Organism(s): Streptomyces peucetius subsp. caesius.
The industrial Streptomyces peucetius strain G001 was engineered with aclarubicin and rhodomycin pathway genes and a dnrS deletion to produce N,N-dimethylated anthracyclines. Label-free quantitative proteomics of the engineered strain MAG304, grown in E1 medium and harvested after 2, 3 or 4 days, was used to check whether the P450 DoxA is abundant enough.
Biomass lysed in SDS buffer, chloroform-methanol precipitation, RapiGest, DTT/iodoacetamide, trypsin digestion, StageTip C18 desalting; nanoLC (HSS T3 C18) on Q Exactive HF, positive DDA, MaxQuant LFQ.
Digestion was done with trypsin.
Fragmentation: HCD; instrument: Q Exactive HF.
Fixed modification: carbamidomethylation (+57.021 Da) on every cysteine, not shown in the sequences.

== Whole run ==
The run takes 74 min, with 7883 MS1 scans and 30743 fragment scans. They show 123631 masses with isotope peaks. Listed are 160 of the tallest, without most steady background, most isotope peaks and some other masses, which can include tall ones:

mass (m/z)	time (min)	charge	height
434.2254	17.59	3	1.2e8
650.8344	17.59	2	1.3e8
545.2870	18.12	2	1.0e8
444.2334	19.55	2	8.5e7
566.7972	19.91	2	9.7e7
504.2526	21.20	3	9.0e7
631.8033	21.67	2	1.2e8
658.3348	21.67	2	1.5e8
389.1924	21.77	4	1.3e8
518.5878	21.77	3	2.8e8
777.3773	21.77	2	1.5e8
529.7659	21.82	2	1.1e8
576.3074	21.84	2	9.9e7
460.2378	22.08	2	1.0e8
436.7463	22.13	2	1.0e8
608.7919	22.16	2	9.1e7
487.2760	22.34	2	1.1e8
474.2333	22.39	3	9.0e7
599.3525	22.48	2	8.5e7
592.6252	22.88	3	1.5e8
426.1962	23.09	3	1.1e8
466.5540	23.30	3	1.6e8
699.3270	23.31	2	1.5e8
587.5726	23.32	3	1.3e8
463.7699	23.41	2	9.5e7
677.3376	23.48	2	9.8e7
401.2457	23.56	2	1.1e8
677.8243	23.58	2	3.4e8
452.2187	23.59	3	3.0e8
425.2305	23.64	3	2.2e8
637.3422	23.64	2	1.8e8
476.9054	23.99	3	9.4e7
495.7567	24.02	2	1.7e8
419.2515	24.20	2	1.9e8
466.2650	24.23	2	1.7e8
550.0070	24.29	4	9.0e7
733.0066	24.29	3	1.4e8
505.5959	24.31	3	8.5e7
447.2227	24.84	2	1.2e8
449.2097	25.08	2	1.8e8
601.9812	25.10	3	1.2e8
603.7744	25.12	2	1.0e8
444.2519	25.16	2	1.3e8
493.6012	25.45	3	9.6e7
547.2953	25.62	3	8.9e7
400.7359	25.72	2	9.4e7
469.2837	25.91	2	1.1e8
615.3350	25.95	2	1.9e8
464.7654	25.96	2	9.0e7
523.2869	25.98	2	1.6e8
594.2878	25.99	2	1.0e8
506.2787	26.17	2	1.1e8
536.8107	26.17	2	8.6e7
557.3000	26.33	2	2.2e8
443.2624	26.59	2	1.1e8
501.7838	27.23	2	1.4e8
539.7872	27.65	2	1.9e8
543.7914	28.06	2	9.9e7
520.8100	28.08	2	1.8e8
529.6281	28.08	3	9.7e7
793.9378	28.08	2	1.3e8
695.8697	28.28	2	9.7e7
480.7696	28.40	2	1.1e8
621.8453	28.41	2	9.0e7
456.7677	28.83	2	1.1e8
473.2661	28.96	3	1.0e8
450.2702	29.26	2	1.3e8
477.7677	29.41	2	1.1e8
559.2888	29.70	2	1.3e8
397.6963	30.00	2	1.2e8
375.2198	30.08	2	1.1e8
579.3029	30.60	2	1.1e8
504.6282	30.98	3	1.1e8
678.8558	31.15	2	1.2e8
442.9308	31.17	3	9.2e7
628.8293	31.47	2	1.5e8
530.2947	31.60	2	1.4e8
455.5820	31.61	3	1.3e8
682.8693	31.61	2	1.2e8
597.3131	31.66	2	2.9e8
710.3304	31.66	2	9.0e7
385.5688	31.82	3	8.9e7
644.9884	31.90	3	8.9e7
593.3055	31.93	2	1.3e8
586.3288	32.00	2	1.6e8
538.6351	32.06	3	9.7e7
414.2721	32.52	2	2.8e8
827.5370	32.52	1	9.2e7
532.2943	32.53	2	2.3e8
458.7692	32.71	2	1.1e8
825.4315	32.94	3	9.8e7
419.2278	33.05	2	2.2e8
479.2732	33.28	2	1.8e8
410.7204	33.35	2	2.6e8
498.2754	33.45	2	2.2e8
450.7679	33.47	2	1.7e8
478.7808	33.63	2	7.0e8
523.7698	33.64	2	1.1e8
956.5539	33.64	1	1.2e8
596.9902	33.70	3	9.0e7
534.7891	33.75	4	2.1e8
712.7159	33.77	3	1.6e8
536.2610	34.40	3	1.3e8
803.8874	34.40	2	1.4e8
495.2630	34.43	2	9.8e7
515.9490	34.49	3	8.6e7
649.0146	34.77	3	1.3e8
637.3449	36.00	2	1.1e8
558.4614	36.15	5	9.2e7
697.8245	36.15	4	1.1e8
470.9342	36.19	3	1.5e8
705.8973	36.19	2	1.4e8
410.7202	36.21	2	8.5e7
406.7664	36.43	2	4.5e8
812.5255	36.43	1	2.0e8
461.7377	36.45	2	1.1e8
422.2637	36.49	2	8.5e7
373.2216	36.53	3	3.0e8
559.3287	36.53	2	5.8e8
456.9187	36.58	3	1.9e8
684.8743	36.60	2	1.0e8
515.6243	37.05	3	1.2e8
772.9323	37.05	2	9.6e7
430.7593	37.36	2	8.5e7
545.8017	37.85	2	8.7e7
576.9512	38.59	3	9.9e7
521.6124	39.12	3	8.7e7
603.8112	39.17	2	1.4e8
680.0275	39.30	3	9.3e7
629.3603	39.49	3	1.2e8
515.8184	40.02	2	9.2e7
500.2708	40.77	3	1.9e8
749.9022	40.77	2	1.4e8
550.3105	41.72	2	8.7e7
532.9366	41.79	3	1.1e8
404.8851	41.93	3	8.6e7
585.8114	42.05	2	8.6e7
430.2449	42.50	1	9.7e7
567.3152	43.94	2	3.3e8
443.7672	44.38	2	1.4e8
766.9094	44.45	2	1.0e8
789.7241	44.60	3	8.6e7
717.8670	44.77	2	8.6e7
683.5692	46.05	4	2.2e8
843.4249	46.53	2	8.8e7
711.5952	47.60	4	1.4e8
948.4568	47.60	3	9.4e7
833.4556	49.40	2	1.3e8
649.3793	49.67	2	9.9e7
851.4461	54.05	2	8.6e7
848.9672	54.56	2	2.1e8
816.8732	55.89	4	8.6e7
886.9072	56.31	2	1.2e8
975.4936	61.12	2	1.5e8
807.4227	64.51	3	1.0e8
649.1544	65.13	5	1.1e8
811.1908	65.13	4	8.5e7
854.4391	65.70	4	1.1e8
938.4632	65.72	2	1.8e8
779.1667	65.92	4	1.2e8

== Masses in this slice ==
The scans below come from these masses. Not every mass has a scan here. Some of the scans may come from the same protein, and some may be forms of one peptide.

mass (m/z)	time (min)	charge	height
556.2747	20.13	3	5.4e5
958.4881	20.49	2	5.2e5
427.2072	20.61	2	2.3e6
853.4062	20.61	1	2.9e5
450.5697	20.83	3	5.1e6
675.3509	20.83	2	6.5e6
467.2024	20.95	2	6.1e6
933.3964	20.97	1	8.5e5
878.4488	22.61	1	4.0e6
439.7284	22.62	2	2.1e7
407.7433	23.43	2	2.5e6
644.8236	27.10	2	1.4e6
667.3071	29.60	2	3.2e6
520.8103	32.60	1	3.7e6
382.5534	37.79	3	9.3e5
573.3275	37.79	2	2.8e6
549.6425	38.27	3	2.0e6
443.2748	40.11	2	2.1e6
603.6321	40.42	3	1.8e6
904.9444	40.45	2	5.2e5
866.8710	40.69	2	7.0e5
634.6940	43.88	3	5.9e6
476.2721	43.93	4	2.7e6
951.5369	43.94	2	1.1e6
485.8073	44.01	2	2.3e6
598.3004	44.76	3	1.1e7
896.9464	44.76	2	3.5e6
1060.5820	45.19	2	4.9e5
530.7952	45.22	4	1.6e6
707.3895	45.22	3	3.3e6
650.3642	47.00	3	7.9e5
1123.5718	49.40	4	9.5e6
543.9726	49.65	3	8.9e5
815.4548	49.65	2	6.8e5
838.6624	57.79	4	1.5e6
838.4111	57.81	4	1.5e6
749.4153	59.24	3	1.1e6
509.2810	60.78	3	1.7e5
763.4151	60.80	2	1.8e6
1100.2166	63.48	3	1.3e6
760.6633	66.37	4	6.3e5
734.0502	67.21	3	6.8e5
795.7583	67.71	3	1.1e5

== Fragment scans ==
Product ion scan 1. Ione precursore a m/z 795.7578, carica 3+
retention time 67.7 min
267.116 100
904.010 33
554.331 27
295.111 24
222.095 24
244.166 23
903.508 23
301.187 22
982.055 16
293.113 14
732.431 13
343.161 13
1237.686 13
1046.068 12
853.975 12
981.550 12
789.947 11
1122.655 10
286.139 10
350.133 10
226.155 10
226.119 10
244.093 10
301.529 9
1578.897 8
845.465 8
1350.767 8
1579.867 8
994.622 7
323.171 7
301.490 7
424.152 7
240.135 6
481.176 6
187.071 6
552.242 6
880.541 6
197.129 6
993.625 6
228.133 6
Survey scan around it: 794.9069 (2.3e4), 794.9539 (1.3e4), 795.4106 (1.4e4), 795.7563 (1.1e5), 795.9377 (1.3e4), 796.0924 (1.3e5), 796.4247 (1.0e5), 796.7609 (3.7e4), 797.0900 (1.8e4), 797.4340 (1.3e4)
Hits:
* MYEGVVQDLIDELGRLPGVGPK [99%]
Ions assigned:
244.166,y2
301.187,y3
554.331,y6
880.541,y9
993.625,y10
1122.655,y11
1237.686,y12
1350.767,y13
732.431,y14^2
1578.897,y15
789.947,y15^2
853.975,y16^2
903.508,y17^2
981.550,y19^2
1046.068,y20^2
295.111,b2
424.152,b3
481.176,b4
226.155,y2-H2O
845.465,y16-NH3^2
267.116,a2
187.071,internal EG
228.133,internal VQ
244.093,internal QD
286.139,internal EGV
293.113,internal YE
343.161,internal VQD
350.133,internal YEG
904.010,y17^2 iso1
982.055,y19^2 iso1
994.622,y10 iso1

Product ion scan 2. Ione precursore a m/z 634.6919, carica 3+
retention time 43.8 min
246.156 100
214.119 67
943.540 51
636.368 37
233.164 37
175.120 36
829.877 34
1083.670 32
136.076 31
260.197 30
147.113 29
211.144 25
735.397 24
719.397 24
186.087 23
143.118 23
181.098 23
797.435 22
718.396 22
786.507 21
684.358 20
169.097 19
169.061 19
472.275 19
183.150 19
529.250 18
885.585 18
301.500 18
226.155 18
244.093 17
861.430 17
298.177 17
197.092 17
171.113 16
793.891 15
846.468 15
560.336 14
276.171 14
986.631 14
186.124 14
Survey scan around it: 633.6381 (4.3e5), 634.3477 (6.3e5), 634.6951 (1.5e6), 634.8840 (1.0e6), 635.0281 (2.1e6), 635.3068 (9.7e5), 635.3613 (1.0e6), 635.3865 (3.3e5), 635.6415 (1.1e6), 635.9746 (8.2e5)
Hits:
* IFKDAGVEVPKTIDELK [90%]
Ions assigned:
147.113,y1
260.197,y2
718.396,y6
943.540,y8
472.275,y8^2
186.124,b3-H2O^2
233.164,a2

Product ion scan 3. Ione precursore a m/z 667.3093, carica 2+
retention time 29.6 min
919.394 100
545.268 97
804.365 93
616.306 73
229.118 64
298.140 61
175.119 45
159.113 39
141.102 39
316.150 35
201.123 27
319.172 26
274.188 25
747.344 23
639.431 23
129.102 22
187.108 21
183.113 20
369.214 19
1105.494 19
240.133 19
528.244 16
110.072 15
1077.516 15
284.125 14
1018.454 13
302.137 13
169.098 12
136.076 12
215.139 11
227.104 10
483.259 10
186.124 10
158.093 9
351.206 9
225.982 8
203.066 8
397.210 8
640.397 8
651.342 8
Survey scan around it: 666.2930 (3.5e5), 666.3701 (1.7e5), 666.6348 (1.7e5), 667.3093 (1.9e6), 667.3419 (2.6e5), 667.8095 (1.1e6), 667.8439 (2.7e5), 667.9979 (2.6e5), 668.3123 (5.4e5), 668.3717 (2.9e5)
Hits:
* LDSVN[+0.9840]GMAPESGR [99%]
Ions assigned:
175.119,y1
319.172,y3
545.268,y5
616.306,y6
747.344,y7
804.365,y8
919.394,y9
1018.454,y10
1105.494,y11
229.118,b2
316.150,b3
158.093,y1-NH3
528.244,y5-NH3
298.140,b3-H2O
397.210,b4-H2O
201.123,a2
141.102,internal AP-CO
159.113,internal SV-CO
169.098,internal AP
187.108,internal SV
203.066,internal DS
227.104,internal PE
284.125,internal DSV-H2O
302.137,internal DSV

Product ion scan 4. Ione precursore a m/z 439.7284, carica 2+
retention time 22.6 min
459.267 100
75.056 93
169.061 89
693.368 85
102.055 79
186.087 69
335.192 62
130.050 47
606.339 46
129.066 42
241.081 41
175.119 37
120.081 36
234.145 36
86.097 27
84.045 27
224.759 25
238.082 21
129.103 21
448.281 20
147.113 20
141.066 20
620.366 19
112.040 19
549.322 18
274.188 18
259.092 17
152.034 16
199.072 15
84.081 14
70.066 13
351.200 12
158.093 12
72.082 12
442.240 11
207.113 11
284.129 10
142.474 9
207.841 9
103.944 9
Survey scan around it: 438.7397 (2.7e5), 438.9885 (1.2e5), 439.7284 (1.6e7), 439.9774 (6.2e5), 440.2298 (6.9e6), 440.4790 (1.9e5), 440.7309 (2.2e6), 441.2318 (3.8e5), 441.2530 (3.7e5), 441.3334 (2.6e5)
Hits:
* [+42.0106]-SEATITSK [99%]
Ions assigned:
147.113,y1
234.145,y2
335.192,y3
448.281,y4
549.322,y5
620.366,y6
130.050,b1
259.092,b2
129.103,y1-H2O
241.081,b2-H2O
102.055,a1
84.045,Imm-E-H2O
84.081,Imm-K-NH3
86.097,Imm-L/I

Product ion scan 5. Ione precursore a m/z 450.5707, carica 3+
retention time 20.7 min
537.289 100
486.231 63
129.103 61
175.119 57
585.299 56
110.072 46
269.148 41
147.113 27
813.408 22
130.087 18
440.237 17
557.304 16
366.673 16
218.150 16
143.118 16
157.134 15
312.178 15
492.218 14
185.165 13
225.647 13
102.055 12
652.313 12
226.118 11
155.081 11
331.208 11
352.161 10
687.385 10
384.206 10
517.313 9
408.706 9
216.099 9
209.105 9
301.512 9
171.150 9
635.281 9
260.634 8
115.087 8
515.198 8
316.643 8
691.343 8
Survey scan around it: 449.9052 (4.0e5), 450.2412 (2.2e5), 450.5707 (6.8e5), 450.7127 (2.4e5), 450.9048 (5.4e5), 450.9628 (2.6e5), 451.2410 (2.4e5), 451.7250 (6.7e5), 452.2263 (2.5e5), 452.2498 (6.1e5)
Hits:
* REAEVLDPQHR [99%]
Ions assigned:
175.119,y1
312.178,y2
440.237,y3
537.289,y4
269.148,y4^2
652.313,y5
486.231,b4
585.299,b5
813.408,b7
260.634,y4-NH3^2
557.304,a5
226.118,internal PQ
102.055,Imm-E
110.072,Imm-H

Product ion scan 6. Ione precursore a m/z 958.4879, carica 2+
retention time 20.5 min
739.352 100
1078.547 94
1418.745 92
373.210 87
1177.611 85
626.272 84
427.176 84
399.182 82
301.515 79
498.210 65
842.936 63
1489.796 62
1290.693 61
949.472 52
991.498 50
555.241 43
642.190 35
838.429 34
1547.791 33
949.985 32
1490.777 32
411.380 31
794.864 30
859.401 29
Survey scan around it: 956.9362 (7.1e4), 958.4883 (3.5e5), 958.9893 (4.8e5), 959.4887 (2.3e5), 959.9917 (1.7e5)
Hits: no confident match

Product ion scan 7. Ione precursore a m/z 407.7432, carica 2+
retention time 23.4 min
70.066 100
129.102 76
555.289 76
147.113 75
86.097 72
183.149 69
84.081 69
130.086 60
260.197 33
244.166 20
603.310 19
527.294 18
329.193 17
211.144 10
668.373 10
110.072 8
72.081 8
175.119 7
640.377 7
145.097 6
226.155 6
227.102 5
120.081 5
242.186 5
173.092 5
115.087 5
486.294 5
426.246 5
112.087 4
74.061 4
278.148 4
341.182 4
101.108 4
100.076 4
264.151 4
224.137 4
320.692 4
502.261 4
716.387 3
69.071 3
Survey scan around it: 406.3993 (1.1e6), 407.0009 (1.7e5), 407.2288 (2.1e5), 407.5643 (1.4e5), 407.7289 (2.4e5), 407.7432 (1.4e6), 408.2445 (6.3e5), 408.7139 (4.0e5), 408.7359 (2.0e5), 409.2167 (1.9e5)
Hits:
* TARPEIK [99%]
Ions assigned:
147.113,y1
260.197,y2
486.294,y4
173.092,b2
329.193,b3
426.246,b4
555.289,b5
278.148,b5^2
668.373,b6
129.102,y1-H2O
130.086,y1-NH3
242.186,y2-H2O
74.061,a1
145.097,a2
527.294,a5
640.377,a6
227.102,internal PE
70.066,Imm-P
84.081,Imm-K-NH3
86.097,Imm-L/I
101.108,Imm-K
112.087,Imm-R-NH3

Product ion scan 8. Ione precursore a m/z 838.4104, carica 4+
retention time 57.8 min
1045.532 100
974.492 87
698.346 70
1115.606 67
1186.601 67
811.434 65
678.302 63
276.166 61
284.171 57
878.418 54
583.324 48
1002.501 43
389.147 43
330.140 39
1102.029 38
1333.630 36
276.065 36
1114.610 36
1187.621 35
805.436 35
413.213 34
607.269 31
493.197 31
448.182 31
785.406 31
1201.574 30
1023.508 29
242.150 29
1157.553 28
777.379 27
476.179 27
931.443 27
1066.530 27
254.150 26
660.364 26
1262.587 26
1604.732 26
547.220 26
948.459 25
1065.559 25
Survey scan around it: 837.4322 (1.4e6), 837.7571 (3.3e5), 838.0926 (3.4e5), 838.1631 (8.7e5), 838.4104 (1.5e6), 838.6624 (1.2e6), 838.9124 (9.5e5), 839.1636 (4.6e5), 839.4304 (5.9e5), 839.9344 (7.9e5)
Hits:
* TGGNYAASLLAQAEAAQKGCDQVAYLDAVEHK isolated at M+1 [85%]
Ions assigned:
284.171,y2
413.213,y3
583.324,y5
698.346,y6
811.434,y7
974.492,y8
1045.532,y9
1604.732,y14
1102.029,y20^2
1201.574,y22^2
330.140,b4
493.197,b5
1157.553,y21-NH3^2
476.179,b5-NH3
547.220,b6-NH3
931.443,b10-NH3
1002.501,b11-NH3
276.065,internal CD

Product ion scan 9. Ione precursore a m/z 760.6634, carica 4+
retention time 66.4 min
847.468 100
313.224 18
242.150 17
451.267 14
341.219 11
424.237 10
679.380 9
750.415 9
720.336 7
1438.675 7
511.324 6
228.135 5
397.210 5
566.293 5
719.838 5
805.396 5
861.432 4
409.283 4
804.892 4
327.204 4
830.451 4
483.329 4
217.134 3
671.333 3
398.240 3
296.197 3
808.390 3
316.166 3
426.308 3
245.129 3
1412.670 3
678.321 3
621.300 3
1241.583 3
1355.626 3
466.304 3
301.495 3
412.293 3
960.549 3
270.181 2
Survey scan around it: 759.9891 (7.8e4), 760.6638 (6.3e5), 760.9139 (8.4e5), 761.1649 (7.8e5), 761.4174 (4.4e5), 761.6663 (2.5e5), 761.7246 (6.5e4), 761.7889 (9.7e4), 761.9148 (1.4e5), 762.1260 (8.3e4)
Hits:
* LAGVLGLPFAFAHHFSAQNTIPALDLYR [90%]
Ions assigned:
451.267,y3
566.293,y4
679.380,y5
750.415,y6
847.468,y7
424.237,y7^2
960.549,y8
242.150,b3
341.219,b4
511.324,b6
313.224,a4
483.329,a6
217.134,internal PF-CO
228.135,internal AGV
245.129,internal PF
270.181,internal GVL
316.166,internal PFA
327.204,internal GVLG
397.210,internal PALD
671.333,internal PFAFAH

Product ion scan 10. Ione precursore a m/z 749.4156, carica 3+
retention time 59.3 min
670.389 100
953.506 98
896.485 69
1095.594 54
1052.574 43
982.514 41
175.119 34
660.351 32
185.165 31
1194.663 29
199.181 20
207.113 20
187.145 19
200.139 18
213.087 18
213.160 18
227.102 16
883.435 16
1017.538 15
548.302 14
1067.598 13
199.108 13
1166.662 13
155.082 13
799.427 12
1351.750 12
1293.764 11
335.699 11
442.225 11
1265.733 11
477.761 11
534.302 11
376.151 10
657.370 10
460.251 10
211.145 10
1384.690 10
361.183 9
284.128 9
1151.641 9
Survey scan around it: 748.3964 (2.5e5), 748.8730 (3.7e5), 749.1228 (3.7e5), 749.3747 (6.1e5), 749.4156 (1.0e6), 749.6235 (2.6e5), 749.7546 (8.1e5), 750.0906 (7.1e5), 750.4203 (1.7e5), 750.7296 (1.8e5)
Hits:
* VLSGDRAPWLVVGPEPLVGER [99%]
Ions assigned:
175.119,y1
361.183,y3
460.251,y4
670.389,y6
335.699,y6^2
799.427,y7
896.485,y8
953.506,y9
1052.574,y10
1151.641,y11
1017.538,y19^2
213.160,b2
982.514,b9
1095.594,b10
548.302,b10^2
1194.663,b11
185.165,a2
1067.598,a10
1166.662,a11
155.082,internal GP
199.108,internal PE-CO
211.145,internal PL
227.102,internal PE

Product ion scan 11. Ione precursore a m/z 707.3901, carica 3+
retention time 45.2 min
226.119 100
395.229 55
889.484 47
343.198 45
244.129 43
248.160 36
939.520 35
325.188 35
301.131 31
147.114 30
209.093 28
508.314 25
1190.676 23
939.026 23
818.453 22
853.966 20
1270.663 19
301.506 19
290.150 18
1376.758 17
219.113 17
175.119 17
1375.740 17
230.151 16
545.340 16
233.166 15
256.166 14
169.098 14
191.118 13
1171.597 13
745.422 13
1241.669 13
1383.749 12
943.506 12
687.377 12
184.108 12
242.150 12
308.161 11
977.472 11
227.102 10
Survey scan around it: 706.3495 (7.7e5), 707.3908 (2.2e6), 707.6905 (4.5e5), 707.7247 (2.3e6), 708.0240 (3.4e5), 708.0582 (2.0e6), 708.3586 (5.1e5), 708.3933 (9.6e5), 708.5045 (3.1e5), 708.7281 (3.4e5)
Hits:
* DKVAAFINAPSRNEVIFTK [98%]
Ions assigned:
147.114,y1
248.160,y2
395.229,y3
508.314,y4
1190.676,y10
1375.740,y12
818.453,y14^2
853.966,y15^2
889.484,y16^2
939.026,y17^2
244.129,b2
343.198,b3
745.422,b7
230.151,y2-H2O
226.119,b2-H2O
227.102,b2-NH3
325.188,b3-H2O
308.161,b6-NH3^2
169.098,internal AP
191.118,internal AF-CO
219.113,internal AF
242.150,internal VAA
290.150,internal AAF
939.520,y17^2 iso1

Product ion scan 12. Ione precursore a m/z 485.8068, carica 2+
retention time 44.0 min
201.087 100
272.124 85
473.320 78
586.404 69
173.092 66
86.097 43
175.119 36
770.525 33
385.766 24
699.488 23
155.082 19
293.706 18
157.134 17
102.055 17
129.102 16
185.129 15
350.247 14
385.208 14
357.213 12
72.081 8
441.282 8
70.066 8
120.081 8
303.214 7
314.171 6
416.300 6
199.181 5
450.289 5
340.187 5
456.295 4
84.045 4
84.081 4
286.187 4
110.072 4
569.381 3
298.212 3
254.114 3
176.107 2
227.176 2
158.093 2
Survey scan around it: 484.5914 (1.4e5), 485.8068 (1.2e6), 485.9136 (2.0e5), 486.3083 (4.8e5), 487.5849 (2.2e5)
Hits:
* AELAIIGRK [75%]
Ions assigned:
303.214,y2
473.320,y4
586.404,y5
293.706,y5^2
770.525,y7
385.766,y7^2
450.289,y8^2
201.087,b2
314.171,b3
385.208,b4
129.102,y1-H2O
286.187,y2-NH3
456.295,y4-NH3
569.381,y5-NH3
441.282,y8-H2O^2
173.092,a2
357.213,a4
157.134,internal LA-CO
185.129,internal LA
199.181,internal II-CO
227.176,internal II
298.212,internal LAI
84.045,Imm-E-H2O
84.081,Imm-K-NH3
86.097,Imm-L/I
102.055,Imm-E

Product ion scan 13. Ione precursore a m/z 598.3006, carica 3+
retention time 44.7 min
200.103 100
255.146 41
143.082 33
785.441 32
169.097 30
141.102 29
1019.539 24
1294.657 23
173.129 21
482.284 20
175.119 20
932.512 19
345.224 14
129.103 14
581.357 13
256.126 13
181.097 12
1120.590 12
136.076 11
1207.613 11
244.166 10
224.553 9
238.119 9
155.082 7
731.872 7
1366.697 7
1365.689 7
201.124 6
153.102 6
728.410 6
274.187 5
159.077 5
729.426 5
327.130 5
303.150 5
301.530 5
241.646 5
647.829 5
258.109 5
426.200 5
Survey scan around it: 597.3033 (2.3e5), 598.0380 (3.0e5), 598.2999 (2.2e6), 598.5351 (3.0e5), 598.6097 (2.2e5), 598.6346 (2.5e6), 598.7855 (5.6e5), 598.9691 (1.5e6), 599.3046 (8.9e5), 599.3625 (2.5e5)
Hits:
* AAGMPASSTSFGFVHAVR [99%]
Ions assigned:
175.119,y1
274.187,y2
345.224,y3
482.284,y4
241.646,y4^2
581.357,y5
785.441,y7
932.512,y8
1019.539,y9
1120.590,y10
1207.613,y11
1294.657,y12
647.829,y12^2
1365.689,y13
731.872,y14^2
143.082,b2
200.103,b3
141.102,internal PA-CO
159.077,internal AS
169.097,internal PA
1366.697,y13 iso1

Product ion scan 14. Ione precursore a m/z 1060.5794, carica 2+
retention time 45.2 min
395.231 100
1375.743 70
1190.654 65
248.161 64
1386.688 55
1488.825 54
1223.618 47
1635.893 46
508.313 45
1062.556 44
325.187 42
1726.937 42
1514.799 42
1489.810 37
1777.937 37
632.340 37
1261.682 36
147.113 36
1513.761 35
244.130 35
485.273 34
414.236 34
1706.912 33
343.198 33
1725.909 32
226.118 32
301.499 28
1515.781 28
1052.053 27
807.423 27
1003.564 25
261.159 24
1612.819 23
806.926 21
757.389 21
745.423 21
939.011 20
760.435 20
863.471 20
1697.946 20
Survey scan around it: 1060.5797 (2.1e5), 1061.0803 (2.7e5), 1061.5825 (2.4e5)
Same neutral mass as scan 11, in a different charge state and at about the same time. Recurring here: that scan's b7, y1, y2, y3, y4, y10, y12 and y17^2.
Hits:
* DKVAAFINAPSRNEVIFTK [99%]
Ions assigned:
147.113,y1
248.161,y2
395.231,y3
508.313,y4
1190.654,y10
1261.682,y11
1375.743,y12
1488.825,y13
1635.893,y14
1706.912,y15
1777.937,y16
939.011,y17^2
244.130,b2
343.198,b3
414.236,b4
485.273,b5
632.340,b6
745.423,b7
1513.761,b14
757.389,b14^2
1612.819,b15
806.926,b15^2
1725.909,b16
863.471,b16^2
226.118,b2-H2O
325.187,b3-H2O
1697.946,a16
1052.053,prec-NH3^2
261.159,internal FI
807.423,b15^2 iso1

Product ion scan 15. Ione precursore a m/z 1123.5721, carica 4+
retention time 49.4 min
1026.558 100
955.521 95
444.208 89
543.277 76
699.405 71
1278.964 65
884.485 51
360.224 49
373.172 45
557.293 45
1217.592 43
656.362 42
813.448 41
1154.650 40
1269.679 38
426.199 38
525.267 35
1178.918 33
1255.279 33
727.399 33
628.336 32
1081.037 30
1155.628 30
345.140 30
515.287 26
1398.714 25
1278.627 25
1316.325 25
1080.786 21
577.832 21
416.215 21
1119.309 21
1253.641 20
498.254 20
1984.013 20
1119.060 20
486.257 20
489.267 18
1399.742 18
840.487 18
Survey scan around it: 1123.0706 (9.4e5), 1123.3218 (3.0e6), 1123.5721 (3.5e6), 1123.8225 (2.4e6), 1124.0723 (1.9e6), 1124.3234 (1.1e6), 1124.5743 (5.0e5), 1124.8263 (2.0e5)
Hits: no peptide assigned

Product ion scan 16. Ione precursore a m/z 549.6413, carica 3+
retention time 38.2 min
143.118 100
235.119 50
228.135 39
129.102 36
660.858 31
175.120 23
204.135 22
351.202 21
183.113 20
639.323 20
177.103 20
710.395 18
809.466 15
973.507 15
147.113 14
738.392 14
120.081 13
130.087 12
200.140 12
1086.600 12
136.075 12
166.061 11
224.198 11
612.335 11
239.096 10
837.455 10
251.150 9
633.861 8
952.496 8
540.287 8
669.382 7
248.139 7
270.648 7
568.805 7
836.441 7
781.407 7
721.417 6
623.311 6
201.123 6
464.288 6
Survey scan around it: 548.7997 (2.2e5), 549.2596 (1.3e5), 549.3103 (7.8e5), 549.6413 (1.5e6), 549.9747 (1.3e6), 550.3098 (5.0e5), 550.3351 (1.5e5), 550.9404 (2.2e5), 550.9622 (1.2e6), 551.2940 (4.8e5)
Hits:
* GRGVGPDVVVGLHVER isolated at M+1 [80%]
Ions assigned:
175.120,y1
540.287,y4
270.648,y4^2
710.395,y6
809.466,y7
639.323,b7
738.392,b8
837.455,b9
177.103,b4-NH3^2

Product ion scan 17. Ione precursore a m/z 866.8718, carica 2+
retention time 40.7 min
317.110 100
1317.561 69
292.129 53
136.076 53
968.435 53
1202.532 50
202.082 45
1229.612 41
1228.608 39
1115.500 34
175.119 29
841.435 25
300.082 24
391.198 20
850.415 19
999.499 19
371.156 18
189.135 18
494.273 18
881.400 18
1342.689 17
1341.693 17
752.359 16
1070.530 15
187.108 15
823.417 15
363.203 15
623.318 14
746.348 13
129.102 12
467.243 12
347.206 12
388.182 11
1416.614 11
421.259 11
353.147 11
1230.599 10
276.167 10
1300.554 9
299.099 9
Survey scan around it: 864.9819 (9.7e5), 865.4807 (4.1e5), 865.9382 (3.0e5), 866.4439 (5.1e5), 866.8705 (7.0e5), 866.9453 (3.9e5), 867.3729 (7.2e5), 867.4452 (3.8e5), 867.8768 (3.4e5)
Hits:
* SNDVDSFSEEEFATR [99%]
Ions assigned:
175.119,y1
276.167,y2
347.206,y3
494.273,y4
623.318,y5
752.359,y6
881.400,y7
968.435,y8
1115.500,y9
1202.532,y10
1317.561,y11
202.082,b2
317.110,b3
299.099,b3-H2O
300.082,b3-NH3

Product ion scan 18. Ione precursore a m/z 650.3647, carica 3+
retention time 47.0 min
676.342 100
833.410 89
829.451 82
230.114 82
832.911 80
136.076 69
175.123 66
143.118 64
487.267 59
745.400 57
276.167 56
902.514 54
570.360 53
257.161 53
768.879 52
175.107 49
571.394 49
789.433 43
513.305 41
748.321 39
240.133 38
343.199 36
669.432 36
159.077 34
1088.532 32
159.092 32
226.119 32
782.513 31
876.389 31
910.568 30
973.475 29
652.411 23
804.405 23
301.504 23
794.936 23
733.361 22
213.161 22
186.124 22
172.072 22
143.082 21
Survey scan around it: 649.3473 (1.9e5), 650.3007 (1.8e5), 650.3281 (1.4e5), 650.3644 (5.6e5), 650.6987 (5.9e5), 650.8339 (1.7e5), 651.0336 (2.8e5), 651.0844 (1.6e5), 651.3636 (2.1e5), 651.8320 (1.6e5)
Hits: no peptide assigned

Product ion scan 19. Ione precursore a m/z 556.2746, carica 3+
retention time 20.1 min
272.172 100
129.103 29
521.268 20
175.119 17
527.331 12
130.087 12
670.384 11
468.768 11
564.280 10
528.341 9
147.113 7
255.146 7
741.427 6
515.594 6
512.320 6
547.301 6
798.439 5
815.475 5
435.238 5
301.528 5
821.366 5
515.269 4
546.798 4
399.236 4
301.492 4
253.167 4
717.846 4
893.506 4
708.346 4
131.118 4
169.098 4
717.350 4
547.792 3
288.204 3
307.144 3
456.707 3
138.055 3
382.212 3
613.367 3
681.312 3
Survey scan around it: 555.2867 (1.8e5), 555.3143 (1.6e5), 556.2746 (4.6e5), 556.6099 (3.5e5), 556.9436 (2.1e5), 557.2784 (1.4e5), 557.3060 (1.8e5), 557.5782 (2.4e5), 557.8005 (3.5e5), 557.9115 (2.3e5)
Hits: unassigned

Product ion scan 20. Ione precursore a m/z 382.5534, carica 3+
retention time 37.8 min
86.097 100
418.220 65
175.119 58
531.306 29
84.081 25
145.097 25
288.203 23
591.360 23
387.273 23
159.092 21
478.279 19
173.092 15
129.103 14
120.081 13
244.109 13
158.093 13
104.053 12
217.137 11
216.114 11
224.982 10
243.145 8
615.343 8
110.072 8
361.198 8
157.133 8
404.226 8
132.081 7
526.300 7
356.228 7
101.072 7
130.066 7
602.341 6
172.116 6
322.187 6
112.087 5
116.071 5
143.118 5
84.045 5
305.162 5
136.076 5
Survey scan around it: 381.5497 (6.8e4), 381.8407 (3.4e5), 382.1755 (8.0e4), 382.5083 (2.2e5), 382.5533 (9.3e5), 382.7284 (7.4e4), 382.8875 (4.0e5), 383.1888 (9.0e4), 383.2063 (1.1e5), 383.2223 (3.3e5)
Hits:
* NKLSTALGWR [99%]
Ions assigned:
175.119,y1
361.198,y2
418.220,y3
531.306,y4
602.341,y5
243.145,b2
356.228,b3
615.343,b6
158.093,y1-NH3
526.300,b5-H2O
145.097,internal TA-CO
173.092,internal TA
216.114,internal GW-CO
244.109,internal GW
84.081,Imm-K-NH3
86.097,Imm-L/I
112.087,Imm-R-NH3
159.092,Imm-W

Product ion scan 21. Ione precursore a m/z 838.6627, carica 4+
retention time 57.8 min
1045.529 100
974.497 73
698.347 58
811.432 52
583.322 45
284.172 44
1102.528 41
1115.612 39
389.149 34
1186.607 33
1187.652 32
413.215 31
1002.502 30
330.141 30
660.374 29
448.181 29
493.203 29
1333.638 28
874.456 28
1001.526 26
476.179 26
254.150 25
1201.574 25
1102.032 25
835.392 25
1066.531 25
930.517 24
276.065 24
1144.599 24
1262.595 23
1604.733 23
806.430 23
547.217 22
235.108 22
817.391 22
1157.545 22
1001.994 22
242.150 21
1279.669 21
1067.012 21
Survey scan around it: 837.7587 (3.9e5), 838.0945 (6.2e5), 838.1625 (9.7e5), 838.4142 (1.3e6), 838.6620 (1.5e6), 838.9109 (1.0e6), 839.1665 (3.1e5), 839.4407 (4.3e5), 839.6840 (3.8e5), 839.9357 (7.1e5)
Hits:
* TGGNYAASLLAQAEAAQKGCDQVAYLDAVEHK isolated at M+2 [90%]
Ions assigned:
284.172,y2
413.215,y3
583.322,y5
698.347,y6
811.432,y7
974.497,y8
1045.529,y9
1144.599,y10
1604.733,y14
1001.994,y18^2
1102.032,y20^2
1201.574,y22^2
330.141,b4
493.203,b5
835.392,b9
1157.545,y21-NH3^2
476.179,b5-NH3
547.217,b6-NH3
817.391,b9-H2O
1002.502,b11-NH3
235.108,internal YA
276.065,internal CD
1102.528,y20^2 iso1

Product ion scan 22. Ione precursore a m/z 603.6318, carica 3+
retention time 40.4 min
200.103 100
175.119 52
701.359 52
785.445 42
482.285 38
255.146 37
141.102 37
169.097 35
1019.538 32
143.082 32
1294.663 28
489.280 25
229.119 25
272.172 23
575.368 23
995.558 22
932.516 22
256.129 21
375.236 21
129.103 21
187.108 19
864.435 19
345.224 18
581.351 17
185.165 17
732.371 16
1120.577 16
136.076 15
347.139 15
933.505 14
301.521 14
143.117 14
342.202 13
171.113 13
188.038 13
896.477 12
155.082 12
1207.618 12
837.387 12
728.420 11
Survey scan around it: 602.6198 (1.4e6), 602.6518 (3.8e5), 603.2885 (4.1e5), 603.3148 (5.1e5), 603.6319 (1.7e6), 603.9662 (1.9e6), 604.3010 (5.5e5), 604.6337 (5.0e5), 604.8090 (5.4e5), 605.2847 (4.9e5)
Relative to scan 13, the neutral mass is about 15.99 Da heavier. Shared peaks include scan 13's y4, y5, y7, y8, y9, y10, y11 and y12.
Hits:
* AAGM[+15.9949]PASSTSFGFVHAVR [99%]
Ions assigned:
175.119,y1
345.224,y3
482.285,y4
581.351,y5
728.420,y6
785.445,y7
932.516,y8
1019.538,y9
1120.577,y10
1207.618,y11
1294.663,y12
143.082,b2
200.103,b3
347.139,b4
141.102,internal PA-CO
143.117,internal AV-CO
169.097,internal PA
171.113,internal AV
256.129,internal PAS

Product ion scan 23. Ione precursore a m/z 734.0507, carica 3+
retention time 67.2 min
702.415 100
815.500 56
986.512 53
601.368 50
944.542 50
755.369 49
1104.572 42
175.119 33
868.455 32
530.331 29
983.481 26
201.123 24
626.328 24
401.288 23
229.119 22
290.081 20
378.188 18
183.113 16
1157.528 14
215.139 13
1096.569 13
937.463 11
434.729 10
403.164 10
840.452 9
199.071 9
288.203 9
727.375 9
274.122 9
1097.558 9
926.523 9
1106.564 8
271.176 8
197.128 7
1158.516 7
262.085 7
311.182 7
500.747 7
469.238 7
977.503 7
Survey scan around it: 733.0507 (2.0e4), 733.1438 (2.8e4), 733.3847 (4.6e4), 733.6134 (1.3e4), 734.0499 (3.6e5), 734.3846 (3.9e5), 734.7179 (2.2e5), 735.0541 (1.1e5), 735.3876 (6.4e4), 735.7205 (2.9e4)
Hits:
* IDPGRSVEELCELTAELLR [95%]
Ions assigned:
175.119,y1
288.203,y2
401.288,y3
530.331,y4
601.368,y5
702.415,y6
815.500,y7
944.542,y8
1104.572,y9
986.512,y17^2
229.119,b2
626.328,b6
983.481,b9
1096.569,b10
271.176,y2-NH3
926.523,y8-H2O
977.503,y17-H2O^2
201.123,a2
197.128,internal LT-H2O
215.139,internal LT
262.085,internal CE-CO
274.122,internal LC
290.081,internal CE
311.182,internal PGR
403.164,internal ELC

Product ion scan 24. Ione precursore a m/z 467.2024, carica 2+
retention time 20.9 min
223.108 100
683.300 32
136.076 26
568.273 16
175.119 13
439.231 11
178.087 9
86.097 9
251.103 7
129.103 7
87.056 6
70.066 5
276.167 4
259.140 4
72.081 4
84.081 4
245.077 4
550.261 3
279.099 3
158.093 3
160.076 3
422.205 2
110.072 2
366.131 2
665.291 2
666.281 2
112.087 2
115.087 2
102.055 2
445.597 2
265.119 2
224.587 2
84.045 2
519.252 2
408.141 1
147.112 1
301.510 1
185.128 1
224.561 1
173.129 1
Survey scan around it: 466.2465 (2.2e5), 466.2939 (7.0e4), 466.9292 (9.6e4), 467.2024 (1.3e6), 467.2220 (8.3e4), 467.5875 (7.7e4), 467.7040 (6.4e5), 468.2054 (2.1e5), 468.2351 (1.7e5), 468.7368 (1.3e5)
Hits:
* SYDEYTR [99%]
Ions assigned:
175.119,y1
276.167,y2
439.231,y3
568.273,y4
683.300,y5
251.103,b2
366.131,b3
158.093,y1-NH3
259.140,y2-NH3
422.205,y3-NH3
550.261,y4-H2O
665.291,y5-H2O
666.281,y5-NH3
223.108,a2
245.077,internal DE
265.119,internal YT
279.099,internal YD
408.141,internal YDE
84.045,Imm-E-H2O
102.055,Imm-E
112.087,Imm-R-NH3
136.076,Imm-Y

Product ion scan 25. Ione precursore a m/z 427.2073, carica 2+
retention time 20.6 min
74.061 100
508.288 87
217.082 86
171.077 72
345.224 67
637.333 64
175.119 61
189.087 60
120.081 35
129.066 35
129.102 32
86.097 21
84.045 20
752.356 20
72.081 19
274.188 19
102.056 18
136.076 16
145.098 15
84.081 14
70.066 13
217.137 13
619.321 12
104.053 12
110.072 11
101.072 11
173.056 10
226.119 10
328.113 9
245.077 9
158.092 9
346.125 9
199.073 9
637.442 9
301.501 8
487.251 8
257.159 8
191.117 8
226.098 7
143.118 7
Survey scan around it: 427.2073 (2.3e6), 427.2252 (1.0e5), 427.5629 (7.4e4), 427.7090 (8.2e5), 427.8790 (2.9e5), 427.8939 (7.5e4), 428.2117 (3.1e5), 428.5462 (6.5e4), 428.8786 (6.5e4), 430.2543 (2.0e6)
Hits:
* TDEYAVR [99%]
Ions assigned:
175.119,y1
274.188,y2
345.224,y3
508.288,y4
637.333,y5
752.356,y6
217.082,b2
346.125,b3
158.092,y1-NH3
257.159,y2-NH3
619.321,y5-H2O
199.073,b2-H2O
328.113,b3-H2O
74.061,a1
189.087,a2
245.077,internal DE
72.081,Imm-V
84.045,Imm-E-H2O
102.056,Imm-E
136.076,Imm-Y

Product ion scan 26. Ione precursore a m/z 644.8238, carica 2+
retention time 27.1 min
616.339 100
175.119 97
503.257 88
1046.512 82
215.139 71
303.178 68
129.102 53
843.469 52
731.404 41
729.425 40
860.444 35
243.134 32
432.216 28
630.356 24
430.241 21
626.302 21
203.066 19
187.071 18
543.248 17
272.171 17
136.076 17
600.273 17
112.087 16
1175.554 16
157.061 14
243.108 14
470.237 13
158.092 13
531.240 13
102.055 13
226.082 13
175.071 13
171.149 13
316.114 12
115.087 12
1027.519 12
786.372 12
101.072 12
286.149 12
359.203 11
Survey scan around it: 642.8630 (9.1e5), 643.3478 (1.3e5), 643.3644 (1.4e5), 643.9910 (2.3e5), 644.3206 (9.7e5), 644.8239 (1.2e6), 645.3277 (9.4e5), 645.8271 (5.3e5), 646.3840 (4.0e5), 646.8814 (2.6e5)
Hits:
* IEGEETSLASPR [99%]
Ions assigned:
175.119,y1
272.171,y2
359.203,y3
430.241,y4
630.356,y6
731.404,y7
860.444,y8
1046.512,y10
1175.554,y11
243.134,b2
158.092,y1-NH3
215.139,a2
316.114,internal EGE
102.055,Imm-E
112.087,Imm-R-NH3

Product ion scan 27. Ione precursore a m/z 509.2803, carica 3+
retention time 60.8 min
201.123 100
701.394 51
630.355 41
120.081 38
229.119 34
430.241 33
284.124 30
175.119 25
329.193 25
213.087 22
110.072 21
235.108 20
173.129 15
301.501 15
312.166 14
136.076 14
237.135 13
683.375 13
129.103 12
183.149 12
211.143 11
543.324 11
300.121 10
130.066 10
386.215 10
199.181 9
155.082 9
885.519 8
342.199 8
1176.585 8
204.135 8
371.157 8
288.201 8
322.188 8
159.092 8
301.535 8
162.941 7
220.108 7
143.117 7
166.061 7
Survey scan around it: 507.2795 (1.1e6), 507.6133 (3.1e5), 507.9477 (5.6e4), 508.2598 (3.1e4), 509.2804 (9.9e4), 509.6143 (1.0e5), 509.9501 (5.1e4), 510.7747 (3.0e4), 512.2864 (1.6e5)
Hits:
* DLLSPDALASLTPGR [99%]
Ions assigned:
175.119,y1
329.193,y3
430.241,y4
543.324,y5
630.355,y6
701.394,y7
885.519,y9
229.119,b2
342.199,b3
312.166,y3-NH3
683.375,y7-H2O
201.123,a2
155.082,internal PG
213.087,internal PD
284.124,internal PDA
300.121,internal SPD
371.157,internal SPDA

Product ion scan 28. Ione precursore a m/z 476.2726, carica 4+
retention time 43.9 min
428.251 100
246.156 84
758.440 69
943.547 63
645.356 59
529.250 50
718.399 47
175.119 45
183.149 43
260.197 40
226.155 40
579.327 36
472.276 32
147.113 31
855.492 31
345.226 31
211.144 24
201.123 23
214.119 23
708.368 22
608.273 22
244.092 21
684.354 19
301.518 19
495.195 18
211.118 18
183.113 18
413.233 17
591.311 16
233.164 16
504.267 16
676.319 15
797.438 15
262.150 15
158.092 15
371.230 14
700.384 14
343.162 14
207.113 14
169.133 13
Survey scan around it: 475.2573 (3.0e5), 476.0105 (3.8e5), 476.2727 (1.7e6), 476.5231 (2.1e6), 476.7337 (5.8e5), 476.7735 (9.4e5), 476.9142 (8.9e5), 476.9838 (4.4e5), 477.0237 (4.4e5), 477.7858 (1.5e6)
The same neutral mass as scan 2, at another charge and at about the same time. The peaks in common include that scan's y1, y2, y6, y8 and y8^2.
Hits:
* IFKDAGVEVPKTIDELK [90%]
Ions assigned:
147.113,y1
260.197,y2
504.267,y4
718.399,y6
943.547,y8
472.276,y8^2
371.230,y3-H2O
700.384,y6-H2O
233.164,a2
244.092,internal DAG
343.162,internal DAGV
684.354,internal PKTIDE

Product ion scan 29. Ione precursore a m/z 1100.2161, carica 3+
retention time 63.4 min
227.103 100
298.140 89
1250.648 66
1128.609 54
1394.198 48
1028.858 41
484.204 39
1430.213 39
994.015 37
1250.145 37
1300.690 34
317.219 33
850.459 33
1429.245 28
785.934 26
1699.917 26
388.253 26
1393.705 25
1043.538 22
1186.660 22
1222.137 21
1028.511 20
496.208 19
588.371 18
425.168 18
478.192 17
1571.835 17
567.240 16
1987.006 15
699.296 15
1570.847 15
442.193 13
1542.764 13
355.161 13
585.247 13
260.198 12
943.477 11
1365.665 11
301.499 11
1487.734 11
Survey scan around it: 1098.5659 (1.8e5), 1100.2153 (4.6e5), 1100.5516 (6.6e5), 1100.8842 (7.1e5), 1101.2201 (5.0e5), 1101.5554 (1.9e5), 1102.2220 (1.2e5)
Hits:
* TNPEAGETGWGLVTADEPMRPGTTLESLAGLK [90%]
Ions assigned:
260.198,y2
317.219,y3
388.253,y4
588.371,y6
1186.660,y12
1570.847,y15
785.934,y15^2
1699.917,y16
850.459,y16^2
943.477,y18^2
1987.006,y19
994.015,y19^2
1043.538,y20^2
1128.609,y22^2
1250.145,y24^2
1300.690,y25^2
1393.705,y27^2
1429.245,y28^2
1028.511,y30^3
442.193,b4
699.296,b7
425.168,b4-NH3
496.208,b5-NH3
227.103,internal PE
298.140,internal PEA
355.161,internal PEAG
484.204,internal PEAGE
585.247,internal PEAGET
1250.648,y24^2 iso1
1394.198,y27^2 iso1

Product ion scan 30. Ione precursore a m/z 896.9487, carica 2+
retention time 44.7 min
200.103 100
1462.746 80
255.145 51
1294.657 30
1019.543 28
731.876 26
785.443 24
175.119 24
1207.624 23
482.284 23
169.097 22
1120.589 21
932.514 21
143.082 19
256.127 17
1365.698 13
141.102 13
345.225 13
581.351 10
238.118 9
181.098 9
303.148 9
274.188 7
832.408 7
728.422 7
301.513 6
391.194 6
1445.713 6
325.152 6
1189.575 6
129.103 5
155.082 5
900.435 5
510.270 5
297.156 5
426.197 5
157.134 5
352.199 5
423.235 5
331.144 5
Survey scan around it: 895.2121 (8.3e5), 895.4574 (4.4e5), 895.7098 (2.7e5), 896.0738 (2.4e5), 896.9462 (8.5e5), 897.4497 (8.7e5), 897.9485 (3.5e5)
Same neutral mass as scan 13, in a different charge state and at about the same time. Shared peaks include that scan's y7, y8, y9, y10, y11, y12, y13 and y14^2.
Hits:
* AAGMPASSTSFGFVHAVR [99%]
Ions assigned:
175.119,y1
274.188,y2
345.225,y3
482.284,y4
581.351,y5
728.422,y6
785.443,y7
932.514,y8
1019.543,y9
1120.589,y10
1207.624,y11
1294.657,y12
1365.698,y13
1462.746,y14
731.876,y14^2
143.082,b2
200.103,b3
331.144,b4
1445.713,y14-NH3
303.148,a4
141.102,internal PA-CO
169.097,internal PA

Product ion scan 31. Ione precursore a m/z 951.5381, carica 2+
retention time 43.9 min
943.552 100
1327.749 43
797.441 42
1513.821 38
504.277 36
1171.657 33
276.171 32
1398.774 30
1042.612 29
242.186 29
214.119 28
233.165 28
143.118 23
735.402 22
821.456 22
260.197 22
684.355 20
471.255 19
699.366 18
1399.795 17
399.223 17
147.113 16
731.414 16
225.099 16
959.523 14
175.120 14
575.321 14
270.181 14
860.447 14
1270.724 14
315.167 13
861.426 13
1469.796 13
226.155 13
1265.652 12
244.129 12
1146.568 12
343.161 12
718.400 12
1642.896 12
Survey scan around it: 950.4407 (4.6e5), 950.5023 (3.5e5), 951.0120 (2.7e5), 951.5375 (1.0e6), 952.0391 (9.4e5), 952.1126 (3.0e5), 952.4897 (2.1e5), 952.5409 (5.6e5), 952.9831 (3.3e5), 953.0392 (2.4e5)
The same neutral mass as scan 28, at another charge and at about the same time. The peaks in common include that scan's y1, y2, y6 and y8.
Hits:
* IFKDAGVEVPKTIDELK [99%]
Ions assigned:
147.113,y1
260.197,y2
718.400,y6
943.552,y8
1042.612,y9
1171.657,y10
1270.724,y11
1327.749,y12
821.456,y15^2
504.277,b4
575.321,b5
731.414,b7
860.447,b8
959.523,b9
1513.821,b14
1642.896,b15
242.186,y2-H2O
471.255,b9-H2O^2
233.165,a2
226.155,internal PK
244.129,internal KD
276.171,internal FK
315.167,internal KDA
343.161,internal DAGV
684.355,internal PKTIDE

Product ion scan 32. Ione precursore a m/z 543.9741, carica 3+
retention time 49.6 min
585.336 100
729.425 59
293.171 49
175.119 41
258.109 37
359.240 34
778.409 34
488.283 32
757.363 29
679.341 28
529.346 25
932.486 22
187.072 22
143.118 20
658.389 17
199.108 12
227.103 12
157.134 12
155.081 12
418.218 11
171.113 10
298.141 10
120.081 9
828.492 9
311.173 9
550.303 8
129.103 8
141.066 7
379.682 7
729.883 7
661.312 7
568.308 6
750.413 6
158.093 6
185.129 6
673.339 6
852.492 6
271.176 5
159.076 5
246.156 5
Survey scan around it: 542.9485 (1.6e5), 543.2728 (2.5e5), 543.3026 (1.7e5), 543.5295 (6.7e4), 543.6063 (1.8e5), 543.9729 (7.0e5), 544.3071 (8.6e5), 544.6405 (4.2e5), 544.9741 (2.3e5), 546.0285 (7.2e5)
Hits:
* ALLDHEVPGIPEAIR [99%]
Ions assigned:
175.119,y1
359.240,y3
488.283,y4
585.336,y5
293.171,y5^2
852.492,y8
185.129,b2
550.303,b5
679.341,b6
778.409,b7
932.486,b9
158.093,y1-NH3
271.176,y2-NH3
568.308,y5-NH3
157.134,a2
750.413,a7
143.118,internal GI-CO
155.081,internal PG
171.113,internal GI
199.108,internal PE-CO
227.103,internal PE
298.141,internal PEA

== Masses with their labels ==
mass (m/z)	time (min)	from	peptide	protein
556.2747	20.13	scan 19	unknown	-
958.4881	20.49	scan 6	unknown	-
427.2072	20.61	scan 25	TDEYAVR	-
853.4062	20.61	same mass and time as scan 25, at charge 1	TDEYAVR	-
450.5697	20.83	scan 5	REAEVLDPQHR	-
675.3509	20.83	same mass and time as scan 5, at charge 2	REAEVLDPQHR	-
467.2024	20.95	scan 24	SYDEYTR	-
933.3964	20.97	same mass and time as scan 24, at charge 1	SYDEYTR	-
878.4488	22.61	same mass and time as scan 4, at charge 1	[+42.0106]-SEATITSK	-
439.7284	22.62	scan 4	[+42.0106]-SEATITSK	-
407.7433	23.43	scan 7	TARPEIK	-
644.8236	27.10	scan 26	IEGEETSLASPR	-
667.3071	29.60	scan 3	LDSVN[+0.9840]GMAPESGR	-
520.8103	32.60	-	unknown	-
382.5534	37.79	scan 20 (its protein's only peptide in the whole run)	NKLSTALGWR	AIM24 family protein (A0ABY6IBT3) (rests on one peptide)
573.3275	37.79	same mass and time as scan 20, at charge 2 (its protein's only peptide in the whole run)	NKLSTALGWR	AIM24 family protein (A0ABY6IBT3) (rests on one peptide)
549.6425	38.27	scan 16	GRGVGPDVVVGLHVER isolated at M+1 (uncertain)	-
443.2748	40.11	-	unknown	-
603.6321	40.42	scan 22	AAGM[+15.9949]PASSTSFGFVHAVR	-
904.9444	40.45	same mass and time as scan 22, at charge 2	AAGM[+15.9949]PASSTSFGFVHAVR	-
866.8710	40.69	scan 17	SNDVDSFSEEEFATR	-
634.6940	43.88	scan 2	IFKDAGVEVPKTIDELK	-
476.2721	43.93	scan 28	IFKDAGVEVPKTIDELK	-
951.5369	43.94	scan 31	IFKDAGVEVPKTIDELK	-
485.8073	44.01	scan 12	AELAIIGRK (uncertain)	-
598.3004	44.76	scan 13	AAGMPASSTSFGFVHAVR	-
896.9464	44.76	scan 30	AAGMPASSTSFGFVHAVR	-
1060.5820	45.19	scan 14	DKVAAFINAPSRNEVIFTK	-
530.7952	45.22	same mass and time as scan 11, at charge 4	DKVAAFINAPSRNEVIFTK	-
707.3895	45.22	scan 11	DKVAAFINAPSRNEVIFTK	-
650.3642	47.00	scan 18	unknown	-
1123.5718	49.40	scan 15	unknown	-
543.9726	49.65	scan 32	ALLDHEVPGIPEAIR	MogA/MoaB family molybdenum cofactor biosynthesis protein (A0ABY6I6N7)
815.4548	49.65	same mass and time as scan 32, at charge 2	ALLDHEVPGIPEAIR	MogA/MoaB family molybdenum cofactor biosynthesis protein (A0ABY6I6N7)
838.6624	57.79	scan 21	TGGNYAASLLAQAEAAQKGCDQVAYLDAVEHK isolated at M+2	-
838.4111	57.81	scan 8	TGGNYAASLLAQAEAAQKGCDQVAYLDAVEHK isolated at M+1	-
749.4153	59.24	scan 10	VLSGDRAPWLVVGPEPLVGER	-
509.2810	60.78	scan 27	DLLSPDALASLTPGR	-
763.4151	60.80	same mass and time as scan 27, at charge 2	DLLSPDALASLTPGR	-
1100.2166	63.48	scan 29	TNPEAGETGWGLVTADEPMRPGTTLESLAGLK	-
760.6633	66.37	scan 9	LAGVLGLPFAFAHHFSAQNTIPALDLYR	-
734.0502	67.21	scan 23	IDPGRSVEELCELTAELLR	-
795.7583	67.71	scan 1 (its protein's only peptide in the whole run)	MYEGVVQDLIDELGRLPGVGPK	recR (rests on one peptide)